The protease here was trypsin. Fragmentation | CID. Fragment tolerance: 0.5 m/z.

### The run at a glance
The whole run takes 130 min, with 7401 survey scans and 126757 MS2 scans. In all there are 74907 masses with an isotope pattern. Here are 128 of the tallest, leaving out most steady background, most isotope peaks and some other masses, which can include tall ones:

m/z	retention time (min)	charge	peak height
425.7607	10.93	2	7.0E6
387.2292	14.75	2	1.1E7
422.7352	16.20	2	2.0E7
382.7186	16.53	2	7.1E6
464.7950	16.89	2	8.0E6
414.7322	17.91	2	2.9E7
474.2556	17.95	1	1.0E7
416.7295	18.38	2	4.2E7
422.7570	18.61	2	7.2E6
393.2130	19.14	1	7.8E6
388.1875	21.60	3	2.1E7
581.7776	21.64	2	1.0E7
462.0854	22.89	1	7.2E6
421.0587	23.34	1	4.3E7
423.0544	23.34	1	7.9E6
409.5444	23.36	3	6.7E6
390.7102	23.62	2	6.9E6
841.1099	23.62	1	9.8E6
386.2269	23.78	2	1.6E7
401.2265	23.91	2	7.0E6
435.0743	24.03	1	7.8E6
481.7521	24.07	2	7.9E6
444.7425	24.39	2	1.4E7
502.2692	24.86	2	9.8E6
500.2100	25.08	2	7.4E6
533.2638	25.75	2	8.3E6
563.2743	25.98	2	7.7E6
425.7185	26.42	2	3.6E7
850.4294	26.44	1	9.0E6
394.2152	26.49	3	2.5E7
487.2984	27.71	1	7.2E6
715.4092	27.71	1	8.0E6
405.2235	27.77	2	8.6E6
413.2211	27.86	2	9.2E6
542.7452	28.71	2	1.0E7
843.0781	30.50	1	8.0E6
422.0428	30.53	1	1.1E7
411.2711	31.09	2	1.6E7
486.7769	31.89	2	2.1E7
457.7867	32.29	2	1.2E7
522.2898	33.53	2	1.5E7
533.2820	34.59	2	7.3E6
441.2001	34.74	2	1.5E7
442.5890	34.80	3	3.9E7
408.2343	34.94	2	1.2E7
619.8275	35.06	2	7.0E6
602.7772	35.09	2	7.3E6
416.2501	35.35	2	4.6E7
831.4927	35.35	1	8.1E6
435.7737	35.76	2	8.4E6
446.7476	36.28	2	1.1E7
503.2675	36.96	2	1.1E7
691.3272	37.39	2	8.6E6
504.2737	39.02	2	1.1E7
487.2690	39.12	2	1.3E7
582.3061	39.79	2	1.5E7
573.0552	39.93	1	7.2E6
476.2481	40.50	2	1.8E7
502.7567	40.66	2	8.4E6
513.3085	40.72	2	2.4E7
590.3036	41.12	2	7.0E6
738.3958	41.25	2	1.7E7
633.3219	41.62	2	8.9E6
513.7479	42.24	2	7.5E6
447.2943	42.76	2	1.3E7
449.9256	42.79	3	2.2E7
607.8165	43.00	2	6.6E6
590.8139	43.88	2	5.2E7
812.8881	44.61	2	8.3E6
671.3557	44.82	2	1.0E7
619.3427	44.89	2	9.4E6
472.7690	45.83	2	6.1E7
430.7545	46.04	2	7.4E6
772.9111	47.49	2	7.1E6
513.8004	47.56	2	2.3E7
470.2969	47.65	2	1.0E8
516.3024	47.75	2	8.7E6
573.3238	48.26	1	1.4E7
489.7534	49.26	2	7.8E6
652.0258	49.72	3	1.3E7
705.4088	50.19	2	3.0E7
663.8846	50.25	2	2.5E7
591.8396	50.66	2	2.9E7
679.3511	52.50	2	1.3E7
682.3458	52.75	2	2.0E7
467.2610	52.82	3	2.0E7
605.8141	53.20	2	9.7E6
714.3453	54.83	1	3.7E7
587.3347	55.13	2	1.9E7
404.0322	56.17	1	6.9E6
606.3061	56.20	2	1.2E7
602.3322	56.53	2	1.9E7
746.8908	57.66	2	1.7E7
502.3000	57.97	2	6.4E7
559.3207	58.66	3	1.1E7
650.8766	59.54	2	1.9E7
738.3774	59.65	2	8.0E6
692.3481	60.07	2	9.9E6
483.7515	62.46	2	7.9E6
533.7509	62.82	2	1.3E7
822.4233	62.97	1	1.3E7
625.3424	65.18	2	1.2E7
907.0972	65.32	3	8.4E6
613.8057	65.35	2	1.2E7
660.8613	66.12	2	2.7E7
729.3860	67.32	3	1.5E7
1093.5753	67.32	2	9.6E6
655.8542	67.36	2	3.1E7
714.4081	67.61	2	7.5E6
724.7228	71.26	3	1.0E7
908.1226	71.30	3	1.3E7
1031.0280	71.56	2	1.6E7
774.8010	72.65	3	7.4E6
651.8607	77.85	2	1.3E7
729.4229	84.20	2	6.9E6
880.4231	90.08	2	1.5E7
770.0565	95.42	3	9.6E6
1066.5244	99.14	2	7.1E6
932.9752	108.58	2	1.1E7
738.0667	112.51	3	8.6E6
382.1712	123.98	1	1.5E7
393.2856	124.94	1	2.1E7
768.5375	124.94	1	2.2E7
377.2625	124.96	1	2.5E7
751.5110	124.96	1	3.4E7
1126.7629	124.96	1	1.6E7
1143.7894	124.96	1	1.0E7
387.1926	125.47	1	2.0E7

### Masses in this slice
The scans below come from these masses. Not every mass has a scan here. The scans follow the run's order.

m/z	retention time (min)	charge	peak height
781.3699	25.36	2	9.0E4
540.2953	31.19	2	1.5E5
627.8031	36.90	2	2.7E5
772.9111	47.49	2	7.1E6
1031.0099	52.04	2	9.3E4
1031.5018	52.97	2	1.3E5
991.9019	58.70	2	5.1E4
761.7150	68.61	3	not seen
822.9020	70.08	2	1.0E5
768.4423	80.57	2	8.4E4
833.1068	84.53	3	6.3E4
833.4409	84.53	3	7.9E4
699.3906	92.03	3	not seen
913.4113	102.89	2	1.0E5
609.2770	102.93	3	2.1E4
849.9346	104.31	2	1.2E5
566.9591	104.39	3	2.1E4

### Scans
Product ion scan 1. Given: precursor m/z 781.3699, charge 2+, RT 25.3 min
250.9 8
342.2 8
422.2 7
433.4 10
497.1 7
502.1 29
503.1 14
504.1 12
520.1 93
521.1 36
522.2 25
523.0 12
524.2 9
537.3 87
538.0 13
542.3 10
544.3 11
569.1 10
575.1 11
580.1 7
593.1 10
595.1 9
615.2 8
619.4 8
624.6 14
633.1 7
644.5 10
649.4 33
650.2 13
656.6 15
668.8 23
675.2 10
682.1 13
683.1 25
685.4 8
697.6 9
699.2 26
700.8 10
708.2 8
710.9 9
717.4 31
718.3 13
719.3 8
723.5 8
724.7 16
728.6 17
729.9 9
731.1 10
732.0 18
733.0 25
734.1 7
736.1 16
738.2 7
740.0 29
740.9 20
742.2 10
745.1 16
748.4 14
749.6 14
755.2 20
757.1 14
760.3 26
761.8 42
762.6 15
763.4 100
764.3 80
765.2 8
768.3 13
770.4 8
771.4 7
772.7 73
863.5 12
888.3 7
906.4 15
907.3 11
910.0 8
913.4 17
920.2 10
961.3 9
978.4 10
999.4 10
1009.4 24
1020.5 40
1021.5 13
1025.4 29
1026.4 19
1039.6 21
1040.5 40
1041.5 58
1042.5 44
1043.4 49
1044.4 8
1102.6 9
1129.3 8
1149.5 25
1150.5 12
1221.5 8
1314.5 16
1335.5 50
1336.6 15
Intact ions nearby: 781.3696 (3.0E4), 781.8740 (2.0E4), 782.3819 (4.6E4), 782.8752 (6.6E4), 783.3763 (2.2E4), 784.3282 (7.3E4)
What each peak is: b3 = 342.2; y4 = 433.4; b5 = 542.3; y6 = 649.4; y6+i = 650.2; y7-NH3 = 760.3; b7-NH3 = 768.3; precursor-H2O^2 = 772.7; y8-H2O = 888.3; y8 = 906.4; y8+i = 907.3; b8 = 913.4; y9 = 1020.5; y9+i = 1021.5; b9-NH3 = 1025.4; b9-NH3+i = 1026.4; y10 = 1149.5; y10+i = 1150.5; b12 = 1314.5; y12 = 1335.5; y12+i = 1336.6
Proposed sequence: IIDAENEQESNATK
Estimated confidence: very strong, 99%

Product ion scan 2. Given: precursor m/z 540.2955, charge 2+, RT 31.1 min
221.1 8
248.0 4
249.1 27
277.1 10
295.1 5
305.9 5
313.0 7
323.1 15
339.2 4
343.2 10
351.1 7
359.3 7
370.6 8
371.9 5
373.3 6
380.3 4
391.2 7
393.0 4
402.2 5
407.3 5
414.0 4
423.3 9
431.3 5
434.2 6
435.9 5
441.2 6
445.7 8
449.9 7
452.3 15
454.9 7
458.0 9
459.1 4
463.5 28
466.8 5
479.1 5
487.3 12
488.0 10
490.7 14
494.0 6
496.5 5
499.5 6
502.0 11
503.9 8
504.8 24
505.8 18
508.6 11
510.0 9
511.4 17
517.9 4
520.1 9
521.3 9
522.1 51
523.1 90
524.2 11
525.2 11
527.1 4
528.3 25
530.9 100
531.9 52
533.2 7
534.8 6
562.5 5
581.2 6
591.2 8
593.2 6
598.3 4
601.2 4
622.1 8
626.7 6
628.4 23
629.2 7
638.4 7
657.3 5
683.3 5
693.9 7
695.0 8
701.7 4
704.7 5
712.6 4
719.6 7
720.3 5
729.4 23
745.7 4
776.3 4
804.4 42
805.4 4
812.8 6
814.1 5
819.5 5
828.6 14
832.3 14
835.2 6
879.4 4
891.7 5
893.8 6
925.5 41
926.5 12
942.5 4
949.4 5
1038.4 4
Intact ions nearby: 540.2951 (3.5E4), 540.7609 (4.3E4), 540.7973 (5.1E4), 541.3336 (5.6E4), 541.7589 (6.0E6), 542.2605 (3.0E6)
What each peak is: a4 = 323.1; b5-H2O = 434.2; b5 = 452.3; y8^2 = 463.5; a6 = 521.3; precursor-H2O^2 = 530.9; y5 = 628.4; y5+i = 629.2; y6 = 729.4; b8 = 776.3; y7 = 828.6; y8 = 925.5; y8+i = 926.5
Proposed sequence: GPPVTPLNER
Estimated confidence: very strong, 99%

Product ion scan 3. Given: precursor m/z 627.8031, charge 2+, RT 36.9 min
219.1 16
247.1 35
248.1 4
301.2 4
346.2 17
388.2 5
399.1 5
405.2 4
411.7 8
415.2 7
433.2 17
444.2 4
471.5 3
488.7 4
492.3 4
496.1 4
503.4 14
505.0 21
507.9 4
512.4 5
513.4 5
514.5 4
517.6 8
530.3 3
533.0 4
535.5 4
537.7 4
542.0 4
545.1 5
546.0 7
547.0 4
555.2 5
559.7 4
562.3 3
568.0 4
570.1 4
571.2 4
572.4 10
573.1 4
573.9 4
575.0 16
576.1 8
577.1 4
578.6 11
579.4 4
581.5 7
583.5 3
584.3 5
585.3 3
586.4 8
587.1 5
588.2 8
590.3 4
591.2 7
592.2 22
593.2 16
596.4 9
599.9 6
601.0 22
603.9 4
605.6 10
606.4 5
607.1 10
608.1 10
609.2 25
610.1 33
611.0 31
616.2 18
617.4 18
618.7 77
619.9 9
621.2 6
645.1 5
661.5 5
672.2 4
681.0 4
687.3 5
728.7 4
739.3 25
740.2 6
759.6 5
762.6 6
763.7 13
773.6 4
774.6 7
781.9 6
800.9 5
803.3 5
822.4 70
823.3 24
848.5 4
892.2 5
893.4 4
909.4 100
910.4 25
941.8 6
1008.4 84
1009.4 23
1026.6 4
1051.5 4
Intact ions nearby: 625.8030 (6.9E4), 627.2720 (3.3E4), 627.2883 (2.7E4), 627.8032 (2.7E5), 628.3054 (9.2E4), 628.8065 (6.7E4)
What each peak is: a2 = 219.1; b2 = 247.1; b3 = 346.2; y7^2 = 411.7; b4-H2O = 415.2; b4 = 433.2; y9^2 = 505.0; b5-H2O = 512.4; b5 = 530.3; y5-H2O = 592.2; precursor-H2O^2 = 618.7; y7 = 822.4; y7+i = 823.3; y8 = 909.4; y8+i = 910.4; y9 = 1008.4; y9+i = 1009.4; b9 = 1051.5
Proposed sequence: VFVSPDYNEGK
Estimated confidence: very strong, 99%

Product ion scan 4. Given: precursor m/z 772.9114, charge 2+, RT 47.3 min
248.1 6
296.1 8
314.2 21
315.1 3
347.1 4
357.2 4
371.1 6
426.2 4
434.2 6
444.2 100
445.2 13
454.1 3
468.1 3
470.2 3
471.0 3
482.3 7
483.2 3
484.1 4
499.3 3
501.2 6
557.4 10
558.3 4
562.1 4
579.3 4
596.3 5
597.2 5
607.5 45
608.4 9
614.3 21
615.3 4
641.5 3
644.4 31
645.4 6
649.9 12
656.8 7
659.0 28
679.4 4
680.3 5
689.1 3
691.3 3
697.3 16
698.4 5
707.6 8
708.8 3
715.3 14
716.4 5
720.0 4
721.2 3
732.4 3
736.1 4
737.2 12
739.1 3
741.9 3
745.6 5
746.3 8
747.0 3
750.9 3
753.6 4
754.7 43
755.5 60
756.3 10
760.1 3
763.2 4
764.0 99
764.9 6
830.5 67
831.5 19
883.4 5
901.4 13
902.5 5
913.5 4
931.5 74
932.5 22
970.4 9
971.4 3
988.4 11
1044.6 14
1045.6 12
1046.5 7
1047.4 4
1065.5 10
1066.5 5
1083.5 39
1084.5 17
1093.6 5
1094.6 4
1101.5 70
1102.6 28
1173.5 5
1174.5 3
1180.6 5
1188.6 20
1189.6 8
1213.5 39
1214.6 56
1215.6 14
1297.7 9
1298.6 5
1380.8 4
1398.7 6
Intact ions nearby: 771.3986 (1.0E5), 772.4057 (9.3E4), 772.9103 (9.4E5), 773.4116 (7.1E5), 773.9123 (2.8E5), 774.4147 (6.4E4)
What each peak is: y2 = 248.1; y3 = 347.1; b3 = 357.2; y4 or b4 = 444.2; b5-NH3 = 484.1; b5 = 501.2; y5 = 557.4; y5+i = 558.3; b6-H2O = 596.3; b6 = 614.3; b6+i = 615.3; y6 = 644.4; y6+i = 645.4; y13-H2O^2 = 649.9; y13^2 = 659.0; b7-H2O = 697.3; b7 = 715.3; precursor-H2O^2 = 764.0; y8 = 830.5; y8+i = 831.5; b9-H2O = 883.4; b9 = 901.4; b9+i = 902.5; y9-H2O = 913.5; y9 = 931.5; y9+i = 932.5; b10-H2O = 970.4; b10 = 988.4; y10 = 1044.6; b11-H2O = 1083.5; y11 or b11 = 1101.5; b12-H2O = 1180.6; y12 = 1188.6; y12+i = 1189.6; b13 = 1297.7; b14 = 1398.7
Proposed sequence: IDQSGLTGESLPVTK
Estimated confidence: very strong, 98%

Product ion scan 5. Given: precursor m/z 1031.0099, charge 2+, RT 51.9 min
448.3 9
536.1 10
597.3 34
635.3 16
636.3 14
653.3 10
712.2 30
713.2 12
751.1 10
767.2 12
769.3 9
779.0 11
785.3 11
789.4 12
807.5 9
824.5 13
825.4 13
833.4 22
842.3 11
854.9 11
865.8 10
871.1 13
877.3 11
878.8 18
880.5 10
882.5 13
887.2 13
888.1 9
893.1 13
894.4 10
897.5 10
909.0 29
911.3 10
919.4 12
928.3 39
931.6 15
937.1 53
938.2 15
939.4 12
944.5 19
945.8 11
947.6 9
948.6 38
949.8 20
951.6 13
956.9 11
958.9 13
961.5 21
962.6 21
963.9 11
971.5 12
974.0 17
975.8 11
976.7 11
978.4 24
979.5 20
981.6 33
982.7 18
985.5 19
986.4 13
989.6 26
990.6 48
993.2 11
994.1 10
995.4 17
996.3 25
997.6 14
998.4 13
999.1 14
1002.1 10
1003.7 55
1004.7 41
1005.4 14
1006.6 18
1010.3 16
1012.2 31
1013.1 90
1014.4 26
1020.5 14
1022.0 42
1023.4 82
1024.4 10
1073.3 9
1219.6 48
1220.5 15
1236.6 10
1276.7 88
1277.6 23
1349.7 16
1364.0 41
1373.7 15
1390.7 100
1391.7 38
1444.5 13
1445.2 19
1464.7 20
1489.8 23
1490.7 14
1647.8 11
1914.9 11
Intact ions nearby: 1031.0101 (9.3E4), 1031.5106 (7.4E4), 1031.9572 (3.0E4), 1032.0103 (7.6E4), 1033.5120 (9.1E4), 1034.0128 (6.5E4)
What each peak is: y5 = 597.3; b8-H2O = 653.3; y6 = 712.2; y6+i = 713.2; b9 = 785.3; y16^2 or b10-H2O = 824.5; b10 = 842.3; y19^2 = 937.1; b12-H2O = 1020.5; precursor-H2O^2 = 1022.0; y9 = 1023.4; y9+i = 1024.4; y11 = 1219.6; y11+i = 1220.5; b14 = 1236.6; y12 = 1276.7; y12+i = 1277.6; b15 = 1349.7; y13-NH3 = 1373.7; y13 = 1390.7; y13+i = 1391.7; b16 = 1464.7; y14 = 1489.8; y14+i = 1490.7; y16 = 1647.8; b20 = 1914.9
Proposed sequence: STGPASAVNGPVPTIDASYEK
Estimated confidence: very strong, 99%

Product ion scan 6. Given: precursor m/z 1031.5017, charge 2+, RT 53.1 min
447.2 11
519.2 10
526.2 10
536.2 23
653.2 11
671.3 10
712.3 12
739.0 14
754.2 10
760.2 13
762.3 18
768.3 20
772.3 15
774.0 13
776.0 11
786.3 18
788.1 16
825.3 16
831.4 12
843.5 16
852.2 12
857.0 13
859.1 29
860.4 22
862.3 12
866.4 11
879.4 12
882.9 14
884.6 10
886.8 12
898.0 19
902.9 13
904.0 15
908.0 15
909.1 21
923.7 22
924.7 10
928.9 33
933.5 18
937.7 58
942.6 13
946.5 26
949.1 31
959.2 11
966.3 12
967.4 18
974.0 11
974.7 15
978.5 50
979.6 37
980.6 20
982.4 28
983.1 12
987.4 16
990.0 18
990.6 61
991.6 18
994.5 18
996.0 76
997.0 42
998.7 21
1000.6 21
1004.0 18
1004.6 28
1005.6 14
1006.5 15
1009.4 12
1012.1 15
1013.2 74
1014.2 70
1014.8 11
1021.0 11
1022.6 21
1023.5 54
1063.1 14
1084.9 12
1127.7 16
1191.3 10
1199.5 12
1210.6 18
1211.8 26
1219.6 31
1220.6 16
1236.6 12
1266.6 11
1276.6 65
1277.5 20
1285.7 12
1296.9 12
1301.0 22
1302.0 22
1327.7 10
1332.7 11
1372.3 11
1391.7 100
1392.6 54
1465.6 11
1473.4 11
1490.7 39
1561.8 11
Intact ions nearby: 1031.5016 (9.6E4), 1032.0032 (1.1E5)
Relative to scan 5, this peptide measures about 0.98 Da heavier. Recurring here: that scan's y6, y9, y11 and y12.
What each peak is: y4 = 526.2; b8 = 671.3; y6 = 712.3; b9-H2O = 768.3; b9 = 786.3; y7 or b10-H2O = 825.3; b10 = 843.5; y17^2 = 860.4; y18^2 = 909.1; y19^2 = 937.7; y9-NH3 = 1006.5; precursor-H2O^2 = 1022.6; y9 = 1023.5; y11 = 1219.6; y12 = 1276.6; y12+i = 1277.5; b15-H2O = 1332.7; y13 = 1391.7; y13+i = 1392.6; b16 = 1465.6; y14 = 1490.7; y15 = 1561.8
Proposed sequence: STGPASAVN(deam)GPVPTIDASYEK
Estimated confidence: very strong, 99%

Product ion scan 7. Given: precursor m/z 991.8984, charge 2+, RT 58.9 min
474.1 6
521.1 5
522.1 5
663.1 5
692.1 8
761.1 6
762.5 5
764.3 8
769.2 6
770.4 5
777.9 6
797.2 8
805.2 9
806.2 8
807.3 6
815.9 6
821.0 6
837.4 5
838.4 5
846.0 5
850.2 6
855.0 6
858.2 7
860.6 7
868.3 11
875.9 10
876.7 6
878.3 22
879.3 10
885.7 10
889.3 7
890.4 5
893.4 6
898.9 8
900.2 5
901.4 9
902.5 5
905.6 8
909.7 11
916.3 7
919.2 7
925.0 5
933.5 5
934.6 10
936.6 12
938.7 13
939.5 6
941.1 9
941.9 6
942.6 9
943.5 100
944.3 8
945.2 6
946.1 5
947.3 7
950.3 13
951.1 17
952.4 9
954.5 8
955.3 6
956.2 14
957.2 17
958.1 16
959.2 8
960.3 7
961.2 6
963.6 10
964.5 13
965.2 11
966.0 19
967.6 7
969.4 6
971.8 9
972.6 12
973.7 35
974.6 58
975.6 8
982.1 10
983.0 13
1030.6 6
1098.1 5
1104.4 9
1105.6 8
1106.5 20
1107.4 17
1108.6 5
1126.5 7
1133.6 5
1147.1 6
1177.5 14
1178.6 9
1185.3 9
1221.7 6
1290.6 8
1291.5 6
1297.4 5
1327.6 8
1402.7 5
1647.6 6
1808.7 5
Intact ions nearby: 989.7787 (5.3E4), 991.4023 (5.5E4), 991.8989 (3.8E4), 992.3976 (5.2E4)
What each peak is: y3 = 521.1; b5 = 692.1; y5 = 764.3; b6 = 805.2; b7-H2O = 858.2; y6 = 878.3; y6+i = 879.3; y7-NH3 or b8-NH3 = 974.6; b9 = 1104.4; y8 = 1106.5; y8+i = 1107.4; y9 = 1177.5; y9+i = 1178.6; y10 = 1290.6; y10+i = 1291.5; b13 = 1647.6
Proposed sequence: DC(cam)C(cam)QQLADINNEWC(cam)R via the M+1 peak
Estimated confidence: very strong, 98%

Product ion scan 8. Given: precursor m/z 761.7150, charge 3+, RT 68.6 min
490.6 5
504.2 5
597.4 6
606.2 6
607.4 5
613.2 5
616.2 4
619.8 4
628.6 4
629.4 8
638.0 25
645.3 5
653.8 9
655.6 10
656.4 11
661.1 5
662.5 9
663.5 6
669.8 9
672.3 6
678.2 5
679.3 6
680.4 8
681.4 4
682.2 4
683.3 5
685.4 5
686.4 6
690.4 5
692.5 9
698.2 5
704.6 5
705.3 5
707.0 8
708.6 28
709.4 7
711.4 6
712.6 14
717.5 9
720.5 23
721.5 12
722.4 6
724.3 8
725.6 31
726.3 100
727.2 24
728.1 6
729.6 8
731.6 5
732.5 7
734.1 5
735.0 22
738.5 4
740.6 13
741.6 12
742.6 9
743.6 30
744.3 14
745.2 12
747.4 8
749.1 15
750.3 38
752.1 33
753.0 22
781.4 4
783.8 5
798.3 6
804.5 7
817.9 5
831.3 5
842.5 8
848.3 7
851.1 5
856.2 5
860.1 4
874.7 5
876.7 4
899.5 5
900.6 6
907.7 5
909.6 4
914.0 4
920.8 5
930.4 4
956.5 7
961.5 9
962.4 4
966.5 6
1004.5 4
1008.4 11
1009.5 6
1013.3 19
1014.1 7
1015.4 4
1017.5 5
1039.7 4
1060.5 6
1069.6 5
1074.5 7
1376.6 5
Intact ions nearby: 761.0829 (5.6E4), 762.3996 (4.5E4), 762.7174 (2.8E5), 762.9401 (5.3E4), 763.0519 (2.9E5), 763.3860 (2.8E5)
What each peak is: y12^2 = 638.0; b12^2 = 692.5; b7 = 798.3; y8 = 842.5; y9 = 899.5; b9 = 1008.4; b9+i = 1009.5
Proposed sequence: MPAFDHVPLPYDGPSAVEIAR via the M+1 peak
Estimated confidence: weak, 45%
Next best: none of these - weak, 55%

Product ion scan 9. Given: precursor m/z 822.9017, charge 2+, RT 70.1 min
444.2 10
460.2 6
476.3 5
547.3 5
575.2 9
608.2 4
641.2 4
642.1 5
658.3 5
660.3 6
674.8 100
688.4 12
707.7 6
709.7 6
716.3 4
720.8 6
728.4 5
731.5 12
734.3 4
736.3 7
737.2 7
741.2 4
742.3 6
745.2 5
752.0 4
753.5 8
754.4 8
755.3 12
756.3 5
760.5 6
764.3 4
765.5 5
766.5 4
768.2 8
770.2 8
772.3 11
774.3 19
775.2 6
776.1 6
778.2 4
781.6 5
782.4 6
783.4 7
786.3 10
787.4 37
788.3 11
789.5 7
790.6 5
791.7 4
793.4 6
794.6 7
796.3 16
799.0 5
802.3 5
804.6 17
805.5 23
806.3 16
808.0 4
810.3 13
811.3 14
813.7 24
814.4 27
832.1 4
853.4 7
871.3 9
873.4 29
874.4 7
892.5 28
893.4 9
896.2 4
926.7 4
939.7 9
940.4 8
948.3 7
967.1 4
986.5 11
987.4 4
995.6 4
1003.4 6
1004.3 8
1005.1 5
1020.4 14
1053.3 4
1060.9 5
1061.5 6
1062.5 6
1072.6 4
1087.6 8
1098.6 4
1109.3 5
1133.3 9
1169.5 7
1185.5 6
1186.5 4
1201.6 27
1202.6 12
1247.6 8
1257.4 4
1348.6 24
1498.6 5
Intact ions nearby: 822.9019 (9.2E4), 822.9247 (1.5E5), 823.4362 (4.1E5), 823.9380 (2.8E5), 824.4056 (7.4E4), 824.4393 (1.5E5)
What each peak is: y4 = 460.2; y5 = 575.2; b6-NH3 = 608.2; y6 = 688.4; b7-NH3 = 736.3; b7 = 753.5; b8 = 810.3; precursor-H2O^2 = 813.7; y8 = 892.5; y8+i = 893.4; b9-NH3 = 940.4; y9 = 1020.4; b11 = 1185.5; b11+i = 1186.5; y11 = 1247.6
Proposed sequence: GPNENLQGFLDAVDR
Estimated confidence: very strong, 99%

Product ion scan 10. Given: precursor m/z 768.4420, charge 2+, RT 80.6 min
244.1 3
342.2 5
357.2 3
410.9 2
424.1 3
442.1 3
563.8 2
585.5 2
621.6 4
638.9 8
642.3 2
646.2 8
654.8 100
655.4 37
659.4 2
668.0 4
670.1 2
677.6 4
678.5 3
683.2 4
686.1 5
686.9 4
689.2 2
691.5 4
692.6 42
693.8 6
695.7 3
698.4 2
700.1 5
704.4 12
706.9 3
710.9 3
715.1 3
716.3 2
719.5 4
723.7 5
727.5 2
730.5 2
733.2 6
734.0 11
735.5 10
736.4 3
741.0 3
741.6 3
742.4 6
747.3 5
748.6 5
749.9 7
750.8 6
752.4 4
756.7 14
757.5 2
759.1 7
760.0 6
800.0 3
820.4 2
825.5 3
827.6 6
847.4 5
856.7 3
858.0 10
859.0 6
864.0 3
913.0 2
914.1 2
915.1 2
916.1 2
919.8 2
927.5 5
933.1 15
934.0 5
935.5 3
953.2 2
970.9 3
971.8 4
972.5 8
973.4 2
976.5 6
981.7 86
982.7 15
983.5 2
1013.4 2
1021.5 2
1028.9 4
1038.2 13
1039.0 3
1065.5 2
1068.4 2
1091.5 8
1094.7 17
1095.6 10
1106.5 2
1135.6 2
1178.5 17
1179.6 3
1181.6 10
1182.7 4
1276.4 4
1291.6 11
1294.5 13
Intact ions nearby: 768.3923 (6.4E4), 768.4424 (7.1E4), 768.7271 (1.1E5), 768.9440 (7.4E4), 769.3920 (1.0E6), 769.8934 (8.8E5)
What each peak is: b3 = 342.2; y13^2 = 654.8; b7 = 692.6; y7-NH3 = 698.4; b12 = 1135.6
Proposed sequence: IDIVGPPEVTGGILR
Estimated confidence: weak, 50%
Next best: none of these - weak, 50%

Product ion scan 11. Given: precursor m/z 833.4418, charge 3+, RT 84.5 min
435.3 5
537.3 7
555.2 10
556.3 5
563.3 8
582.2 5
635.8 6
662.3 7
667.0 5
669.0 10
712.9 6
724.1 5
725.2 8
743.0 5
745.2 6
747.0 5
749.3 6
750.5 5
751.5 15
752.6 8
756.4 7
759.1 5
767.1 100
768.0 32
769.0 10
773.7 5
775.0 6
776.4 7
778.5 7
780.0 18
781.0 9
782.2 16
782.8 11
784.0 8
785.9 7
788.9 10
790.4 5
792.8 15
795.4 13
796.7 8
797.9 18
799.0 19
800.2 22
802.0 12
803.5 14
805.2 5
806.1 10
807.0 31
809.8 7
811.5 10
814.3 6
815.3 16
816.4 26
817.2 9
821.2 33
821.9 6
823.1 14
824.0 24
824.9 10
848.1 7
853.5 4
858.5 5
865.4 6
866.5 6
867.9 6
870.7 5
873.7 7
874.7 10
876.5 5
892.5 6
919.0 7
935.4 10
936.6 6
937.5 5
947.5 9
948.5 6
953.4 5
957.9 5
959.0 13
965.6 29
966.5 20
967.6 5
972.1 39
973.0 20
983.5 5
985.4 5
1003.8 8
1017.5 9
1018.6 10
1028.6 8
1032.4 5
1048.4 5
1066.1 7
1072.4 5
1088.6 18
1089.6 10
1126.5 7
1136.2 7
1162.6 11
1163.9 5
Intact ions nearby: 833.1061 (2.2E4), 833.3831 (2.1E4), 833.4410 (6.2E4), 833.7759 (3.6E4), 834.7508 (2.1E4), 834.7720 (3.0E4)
What each peak is: y3 = 435.3; b6 = 555.2; y4 = 563.3; y5 = 662.3; b8 = 751.5; b8+i = 752.6; y13^2 = 767.1; b16^2 = 782.2; y7 = 935.4; y7+i = 936.6; b10-H2O = 947.5; b10-H2O+i = 948.5; b19-H2O^2 = 959.0; b10 = 965.6; b10+i = 966.5; y17^2 = 972.1; b21^2 = 1088.6
Proposed sequence: VAPSSLPVTLPGDQEAWSVQLFR via the M+1 peak
Estimated confidence: very strong, 99%

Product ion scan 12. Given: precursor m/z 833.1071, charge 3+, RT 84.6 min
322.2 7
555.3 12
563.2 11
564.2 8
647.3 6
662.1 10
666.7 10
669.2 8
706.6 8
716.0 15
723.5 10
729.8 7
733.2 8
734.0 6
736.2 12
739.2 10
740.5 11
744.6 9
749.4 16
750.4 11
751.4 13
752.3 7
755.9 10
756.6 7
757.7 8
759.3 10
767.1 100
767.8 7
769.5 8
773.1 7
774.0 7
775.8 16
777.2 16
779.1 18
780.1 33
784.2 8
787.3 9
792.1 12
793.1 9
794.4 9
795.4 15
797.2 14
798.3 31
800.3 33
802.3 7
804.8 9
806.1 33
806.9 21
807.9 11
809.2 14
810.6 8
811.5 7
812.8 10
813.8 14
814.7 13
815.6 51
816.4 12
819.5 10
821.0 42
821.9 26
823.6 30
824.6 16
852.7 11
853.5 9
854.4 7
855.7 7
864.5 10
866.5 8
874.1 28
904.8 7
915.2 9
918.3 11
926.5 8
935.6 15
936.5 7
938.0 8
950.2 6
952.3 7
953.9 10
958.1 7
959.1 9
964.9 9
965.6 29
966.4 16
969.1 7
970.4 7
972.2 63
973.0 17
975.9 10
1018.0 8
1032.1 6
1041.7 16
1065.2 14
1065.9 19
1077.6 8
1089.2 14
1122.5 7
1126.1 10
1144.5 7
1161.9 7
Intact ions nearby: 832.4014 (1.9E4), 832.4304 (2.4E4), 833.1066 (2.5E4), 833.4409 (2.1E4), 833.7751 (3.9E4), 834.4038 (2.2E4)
What each peak is: y2 = 322.2; b6 = 555.3; y4 = 563.2; y6 = 749.4; b8 = 751.4; b8+i = 752.3; y13^2 = 767.1; b16-H2O^2 = 773.1; y14^2 = 823.6; b9 = 852.7; y15^2 = 874.1; y7 = 935.6; y7+i = 936.5; b10 = 965.6; b10+i = 966.4; y17^2 = 972.2; b20^2 = 1032.1
Proposed sequence: VAPSSLPVTLPGDQEAWSVQLFR
Estimated confidence: strong, 90%

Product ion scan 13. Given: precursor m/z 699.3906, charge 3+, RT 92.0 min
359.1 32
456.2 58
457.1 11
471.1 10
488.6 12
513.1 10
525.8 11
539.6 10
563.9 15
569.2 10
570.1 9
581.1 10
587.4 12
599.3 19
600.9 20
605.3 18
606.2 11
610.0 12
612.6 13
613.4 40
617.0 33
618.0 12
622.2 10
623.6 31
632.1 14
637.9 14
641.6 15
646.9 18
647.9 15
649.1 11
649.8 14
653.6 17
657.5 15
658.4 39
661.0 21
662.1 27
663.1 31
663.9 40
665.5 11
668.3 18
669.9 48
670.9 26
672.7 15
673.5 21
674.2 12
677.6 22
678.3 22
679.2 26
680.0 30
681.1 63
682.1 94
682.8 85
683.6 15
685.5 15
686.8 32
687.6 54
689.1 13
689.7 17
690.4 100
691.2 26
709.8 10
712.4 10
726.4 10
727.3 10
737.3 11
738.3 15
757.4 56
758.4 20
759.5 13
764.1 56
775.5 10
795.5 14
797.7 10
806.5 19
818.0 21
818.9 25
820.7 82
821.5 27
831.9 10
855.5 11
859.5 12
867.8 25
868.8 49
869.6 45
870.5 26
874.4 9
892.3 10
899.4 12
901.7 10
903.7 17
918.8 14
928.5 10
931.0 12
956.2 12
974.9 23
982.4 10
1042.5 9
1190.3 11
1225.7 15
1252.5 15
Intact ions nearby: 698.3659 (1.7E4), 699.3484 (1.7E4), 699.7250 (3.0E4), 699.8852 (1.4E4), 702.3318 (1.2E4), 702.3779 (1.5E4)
What each peak is: y3 = 359.1; y4 = 456.2; y4+i = 457.1; b12^2 = 563.9; y5 = 569.2; b6 = 599.3; b13^2 = 613.4; b14^2 = 669.9; y7 = 757.4; y7+i = 758.4; b16^2 = 764.1; y16^2 = 806.5; b17^2 = 820.7; b18^2 = 868.8; y18^2 = 899.4; y19^2 = 956.2; b13 = 1225.7
Proposed sequence: ALISVDNAGADVVLGMLPLAR via the M+1 peak
Estimated confidence: strong, 90%

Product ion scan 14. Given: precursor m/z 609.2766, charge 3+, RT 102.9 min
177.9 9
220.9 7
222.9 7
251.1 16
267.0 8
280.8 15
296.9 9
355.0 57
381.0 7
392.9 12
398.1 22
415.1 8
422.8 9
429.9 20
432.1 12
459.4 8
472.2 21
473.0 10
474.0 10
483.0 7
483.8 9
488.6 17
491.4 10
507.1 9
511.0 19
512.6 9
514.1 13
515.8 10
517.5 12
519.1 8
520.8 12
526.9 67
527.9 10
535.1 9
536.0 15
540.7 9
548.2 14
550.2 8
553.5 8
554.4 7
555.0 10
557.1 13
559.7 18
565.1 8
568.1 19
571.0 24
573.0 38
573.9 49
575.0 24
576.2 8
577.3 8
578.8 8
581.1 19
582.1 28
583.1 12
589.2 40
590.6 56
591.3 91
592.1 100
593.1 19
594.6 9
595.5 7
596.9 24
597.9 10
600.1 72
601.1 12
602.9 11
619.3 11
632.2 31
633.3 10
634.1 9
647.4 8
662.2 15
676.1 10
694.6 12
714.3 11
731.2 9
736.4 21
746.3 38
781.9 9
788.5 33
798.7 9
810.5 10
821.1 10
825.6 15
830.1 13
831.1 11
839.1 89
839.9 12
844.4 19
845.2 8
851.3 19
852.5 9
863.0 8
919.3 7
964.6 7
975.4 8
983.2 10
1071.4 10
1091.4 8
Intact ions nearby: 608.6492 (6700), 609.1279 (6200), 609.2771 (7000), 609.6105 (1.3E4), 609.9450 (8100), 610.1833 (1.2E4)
What each peak is: y2 = 251.1; b4-NH3 = 415.1; b8^2 = 422.8; b4 = 432.1; y5 = 589.2; b11^2 = 619.3; b6 = 632.2; b6+i = 633.3; b7-NH3 = 714.3; b7 = 731.2; y6 = 736.4; b14^2 = 788.5; b15^2 = 839.1; b8 = 844.4; b8+i = 845.2; y7 = 851.3; y7+i = 852.5; b9 = 975.4
Proposed sequence: GNEMAEVLMDFPQLTM
Estimated confidence: strong, 90%

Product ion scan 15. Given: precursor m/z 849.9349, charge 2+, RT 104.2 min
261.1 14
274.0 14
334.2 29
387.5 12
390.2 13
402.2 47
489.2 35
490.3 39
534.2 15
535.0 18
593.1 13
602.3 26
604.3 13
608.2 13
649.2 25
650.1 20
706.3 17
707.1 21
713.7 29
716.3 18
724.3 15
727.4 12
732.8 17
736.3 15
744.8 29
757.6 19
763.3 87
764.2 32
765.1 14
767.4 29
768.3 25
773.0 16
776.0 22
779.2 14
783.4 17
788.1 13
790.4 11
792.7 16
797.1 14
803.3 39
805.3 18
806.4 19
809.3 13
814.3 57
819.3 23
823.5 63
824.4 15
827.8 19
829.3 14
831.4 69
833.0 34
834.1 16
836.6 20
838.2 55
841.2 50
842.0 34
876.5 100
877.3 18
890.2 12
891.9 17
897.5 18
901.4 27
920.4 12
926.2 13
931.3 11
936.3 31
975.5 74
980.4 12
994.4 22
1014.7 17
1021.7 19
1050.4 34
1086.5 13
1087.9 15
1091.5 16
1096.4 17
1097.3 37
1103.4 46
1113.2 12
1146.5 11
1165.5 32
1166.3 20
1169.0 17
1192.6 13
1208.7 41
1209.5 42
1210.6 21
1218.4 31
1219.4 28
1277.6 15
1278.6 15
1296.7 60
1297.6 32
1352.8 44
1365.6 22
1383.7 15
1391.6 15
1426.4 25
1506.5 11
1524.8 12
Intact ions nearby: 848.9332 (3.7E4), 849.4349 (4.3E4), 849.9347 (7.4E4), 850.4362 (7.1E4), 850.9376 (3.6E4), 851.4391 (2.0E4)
What each peak is: y2 = 274.0; b2 = 334.2; y4 = 534.2; y5 = 649.2; b5-H2O = 706.3; b5-NH3 = 707.1; b5 = 724.3; y6 = 763.3; y6+i = 764.2; b6-H2O = 805.3; b6 = 823.5; b6+i = 824.4; precursor-H2O^2 = 841.2; y7 = 876.5; b7 = 936.3; y8 = 975.5; b8 = 1050.4; y9-NH3 = 1086.5; y9 = 1103.4; b9 = 1165.5; b9+i = 1166.3; y10 = 1218.4; y10+i = 1219.4; y11 = 1365.6; b12 = 1524.8
Proposed sequence: WFFDQVLNDFLVR
Estimated confidence: very strong, 99%

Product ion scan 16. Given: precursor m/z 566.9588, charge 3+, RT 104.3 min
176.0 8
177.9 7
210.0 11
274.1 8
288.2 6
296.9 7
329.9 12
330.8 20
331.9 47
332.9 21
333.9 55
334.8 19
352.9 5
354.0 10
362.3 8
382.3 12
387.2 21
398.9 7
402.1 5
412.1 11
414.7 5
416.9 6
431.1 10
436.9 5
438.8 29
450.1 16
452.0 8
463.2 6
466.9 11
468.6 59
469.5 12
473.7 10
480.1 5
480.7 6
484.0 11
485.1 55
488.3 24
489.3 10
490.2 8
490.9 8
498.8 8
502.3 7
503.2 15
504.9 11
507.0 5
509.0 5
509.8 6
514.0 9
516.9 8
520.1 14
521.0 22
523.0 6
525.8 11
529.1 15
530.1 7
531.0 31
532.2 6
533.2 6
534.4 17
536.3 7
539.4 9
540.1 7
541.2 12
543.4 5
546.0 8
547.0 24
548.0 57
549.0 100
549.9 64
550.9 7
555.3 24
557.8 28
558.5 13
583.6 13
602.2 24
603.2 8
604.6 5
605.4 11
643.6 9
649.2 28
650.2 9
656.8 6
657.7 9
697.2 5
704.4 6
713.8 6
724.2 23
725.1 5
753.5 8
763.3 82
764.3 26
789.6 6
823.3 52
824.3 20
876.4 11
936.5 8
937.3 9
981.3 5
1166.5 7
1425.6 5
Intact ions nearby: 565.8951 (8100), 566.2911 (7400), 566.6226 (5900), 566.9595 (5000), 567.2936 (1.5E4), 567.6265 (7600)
Same neutral mass as scan 15, in a different charge state and at about the same time. Recurring here: that scan's b2, b5, b6, b7, y2, y5, y6 and y7.
What each peak is: y2 = 274.1; b2 = 333.9; y6^2 = 382.3; y3 = 387.2; b6^2 = 412.1; y7^2 = 438.8; b3-H2O = 463.2; b7^2 = 468.6; y8^2 = 488.3; b8-H2O^2 = 516.9; b8^2 = 525.8; b9^2 = 583.6; y5 = 649.2; y5+i = 650.2; b10^2 = 656.8; b11-H2O^2 = 704.4; b5 = 724.2; b5+i = 725.1; y6 = 763.3; y6+i = 764.3; b6 = 823.3; b6+i = 824.3; y7 = 876.4; b7 = 936.5; b11 = 1425.6
Proposed sequence: WFFDQVLNDFLVR
Estimated confidence: very strong, 99%

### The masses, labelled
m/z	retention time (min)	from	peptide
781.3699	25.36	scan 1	IIDAENEQESNATK
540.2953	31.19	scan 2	GPPVTPLNER
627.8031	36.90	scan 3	VFVSPDYNEGK
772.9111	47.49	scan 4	IDQSGLTGESLPVTK
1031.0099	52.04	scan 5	STGPASAVNGPVPTIDASYEK
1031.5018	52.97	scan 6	STGPASAVN(deam)GPVPTIDASYEK
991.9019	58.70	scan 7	DC(cam)C(cam)QQLADINNEWC(cam)R via the M+1 peak
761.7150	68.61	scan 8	MPAFDHVPLPYDGPSAVEIAR via the M+1 peak (only a guess)
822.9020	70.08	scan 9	GPNENLQGFLDAVDR
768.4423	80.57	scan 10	IDIVGPPEVTGGILR (uncertain)
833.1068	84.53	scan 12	VAPSSLPVTLPGDQEAWSVQLFR
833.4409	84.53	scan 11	VAPSSLPVTLPGDQEAWSVQLFR via the M+1 peak
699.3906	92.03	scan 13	ALISVDNAGADVVLGMLPLAR via the M+1 peak
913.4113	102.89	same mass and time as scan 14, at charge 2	GNEMAEVLMDFPQLTM
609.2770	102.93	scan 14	GNEMAEVLMDFPQLTM
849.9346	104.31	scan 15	WFFDQVLNDFLVR
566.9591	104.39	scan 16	WFFDQVLNDFLVR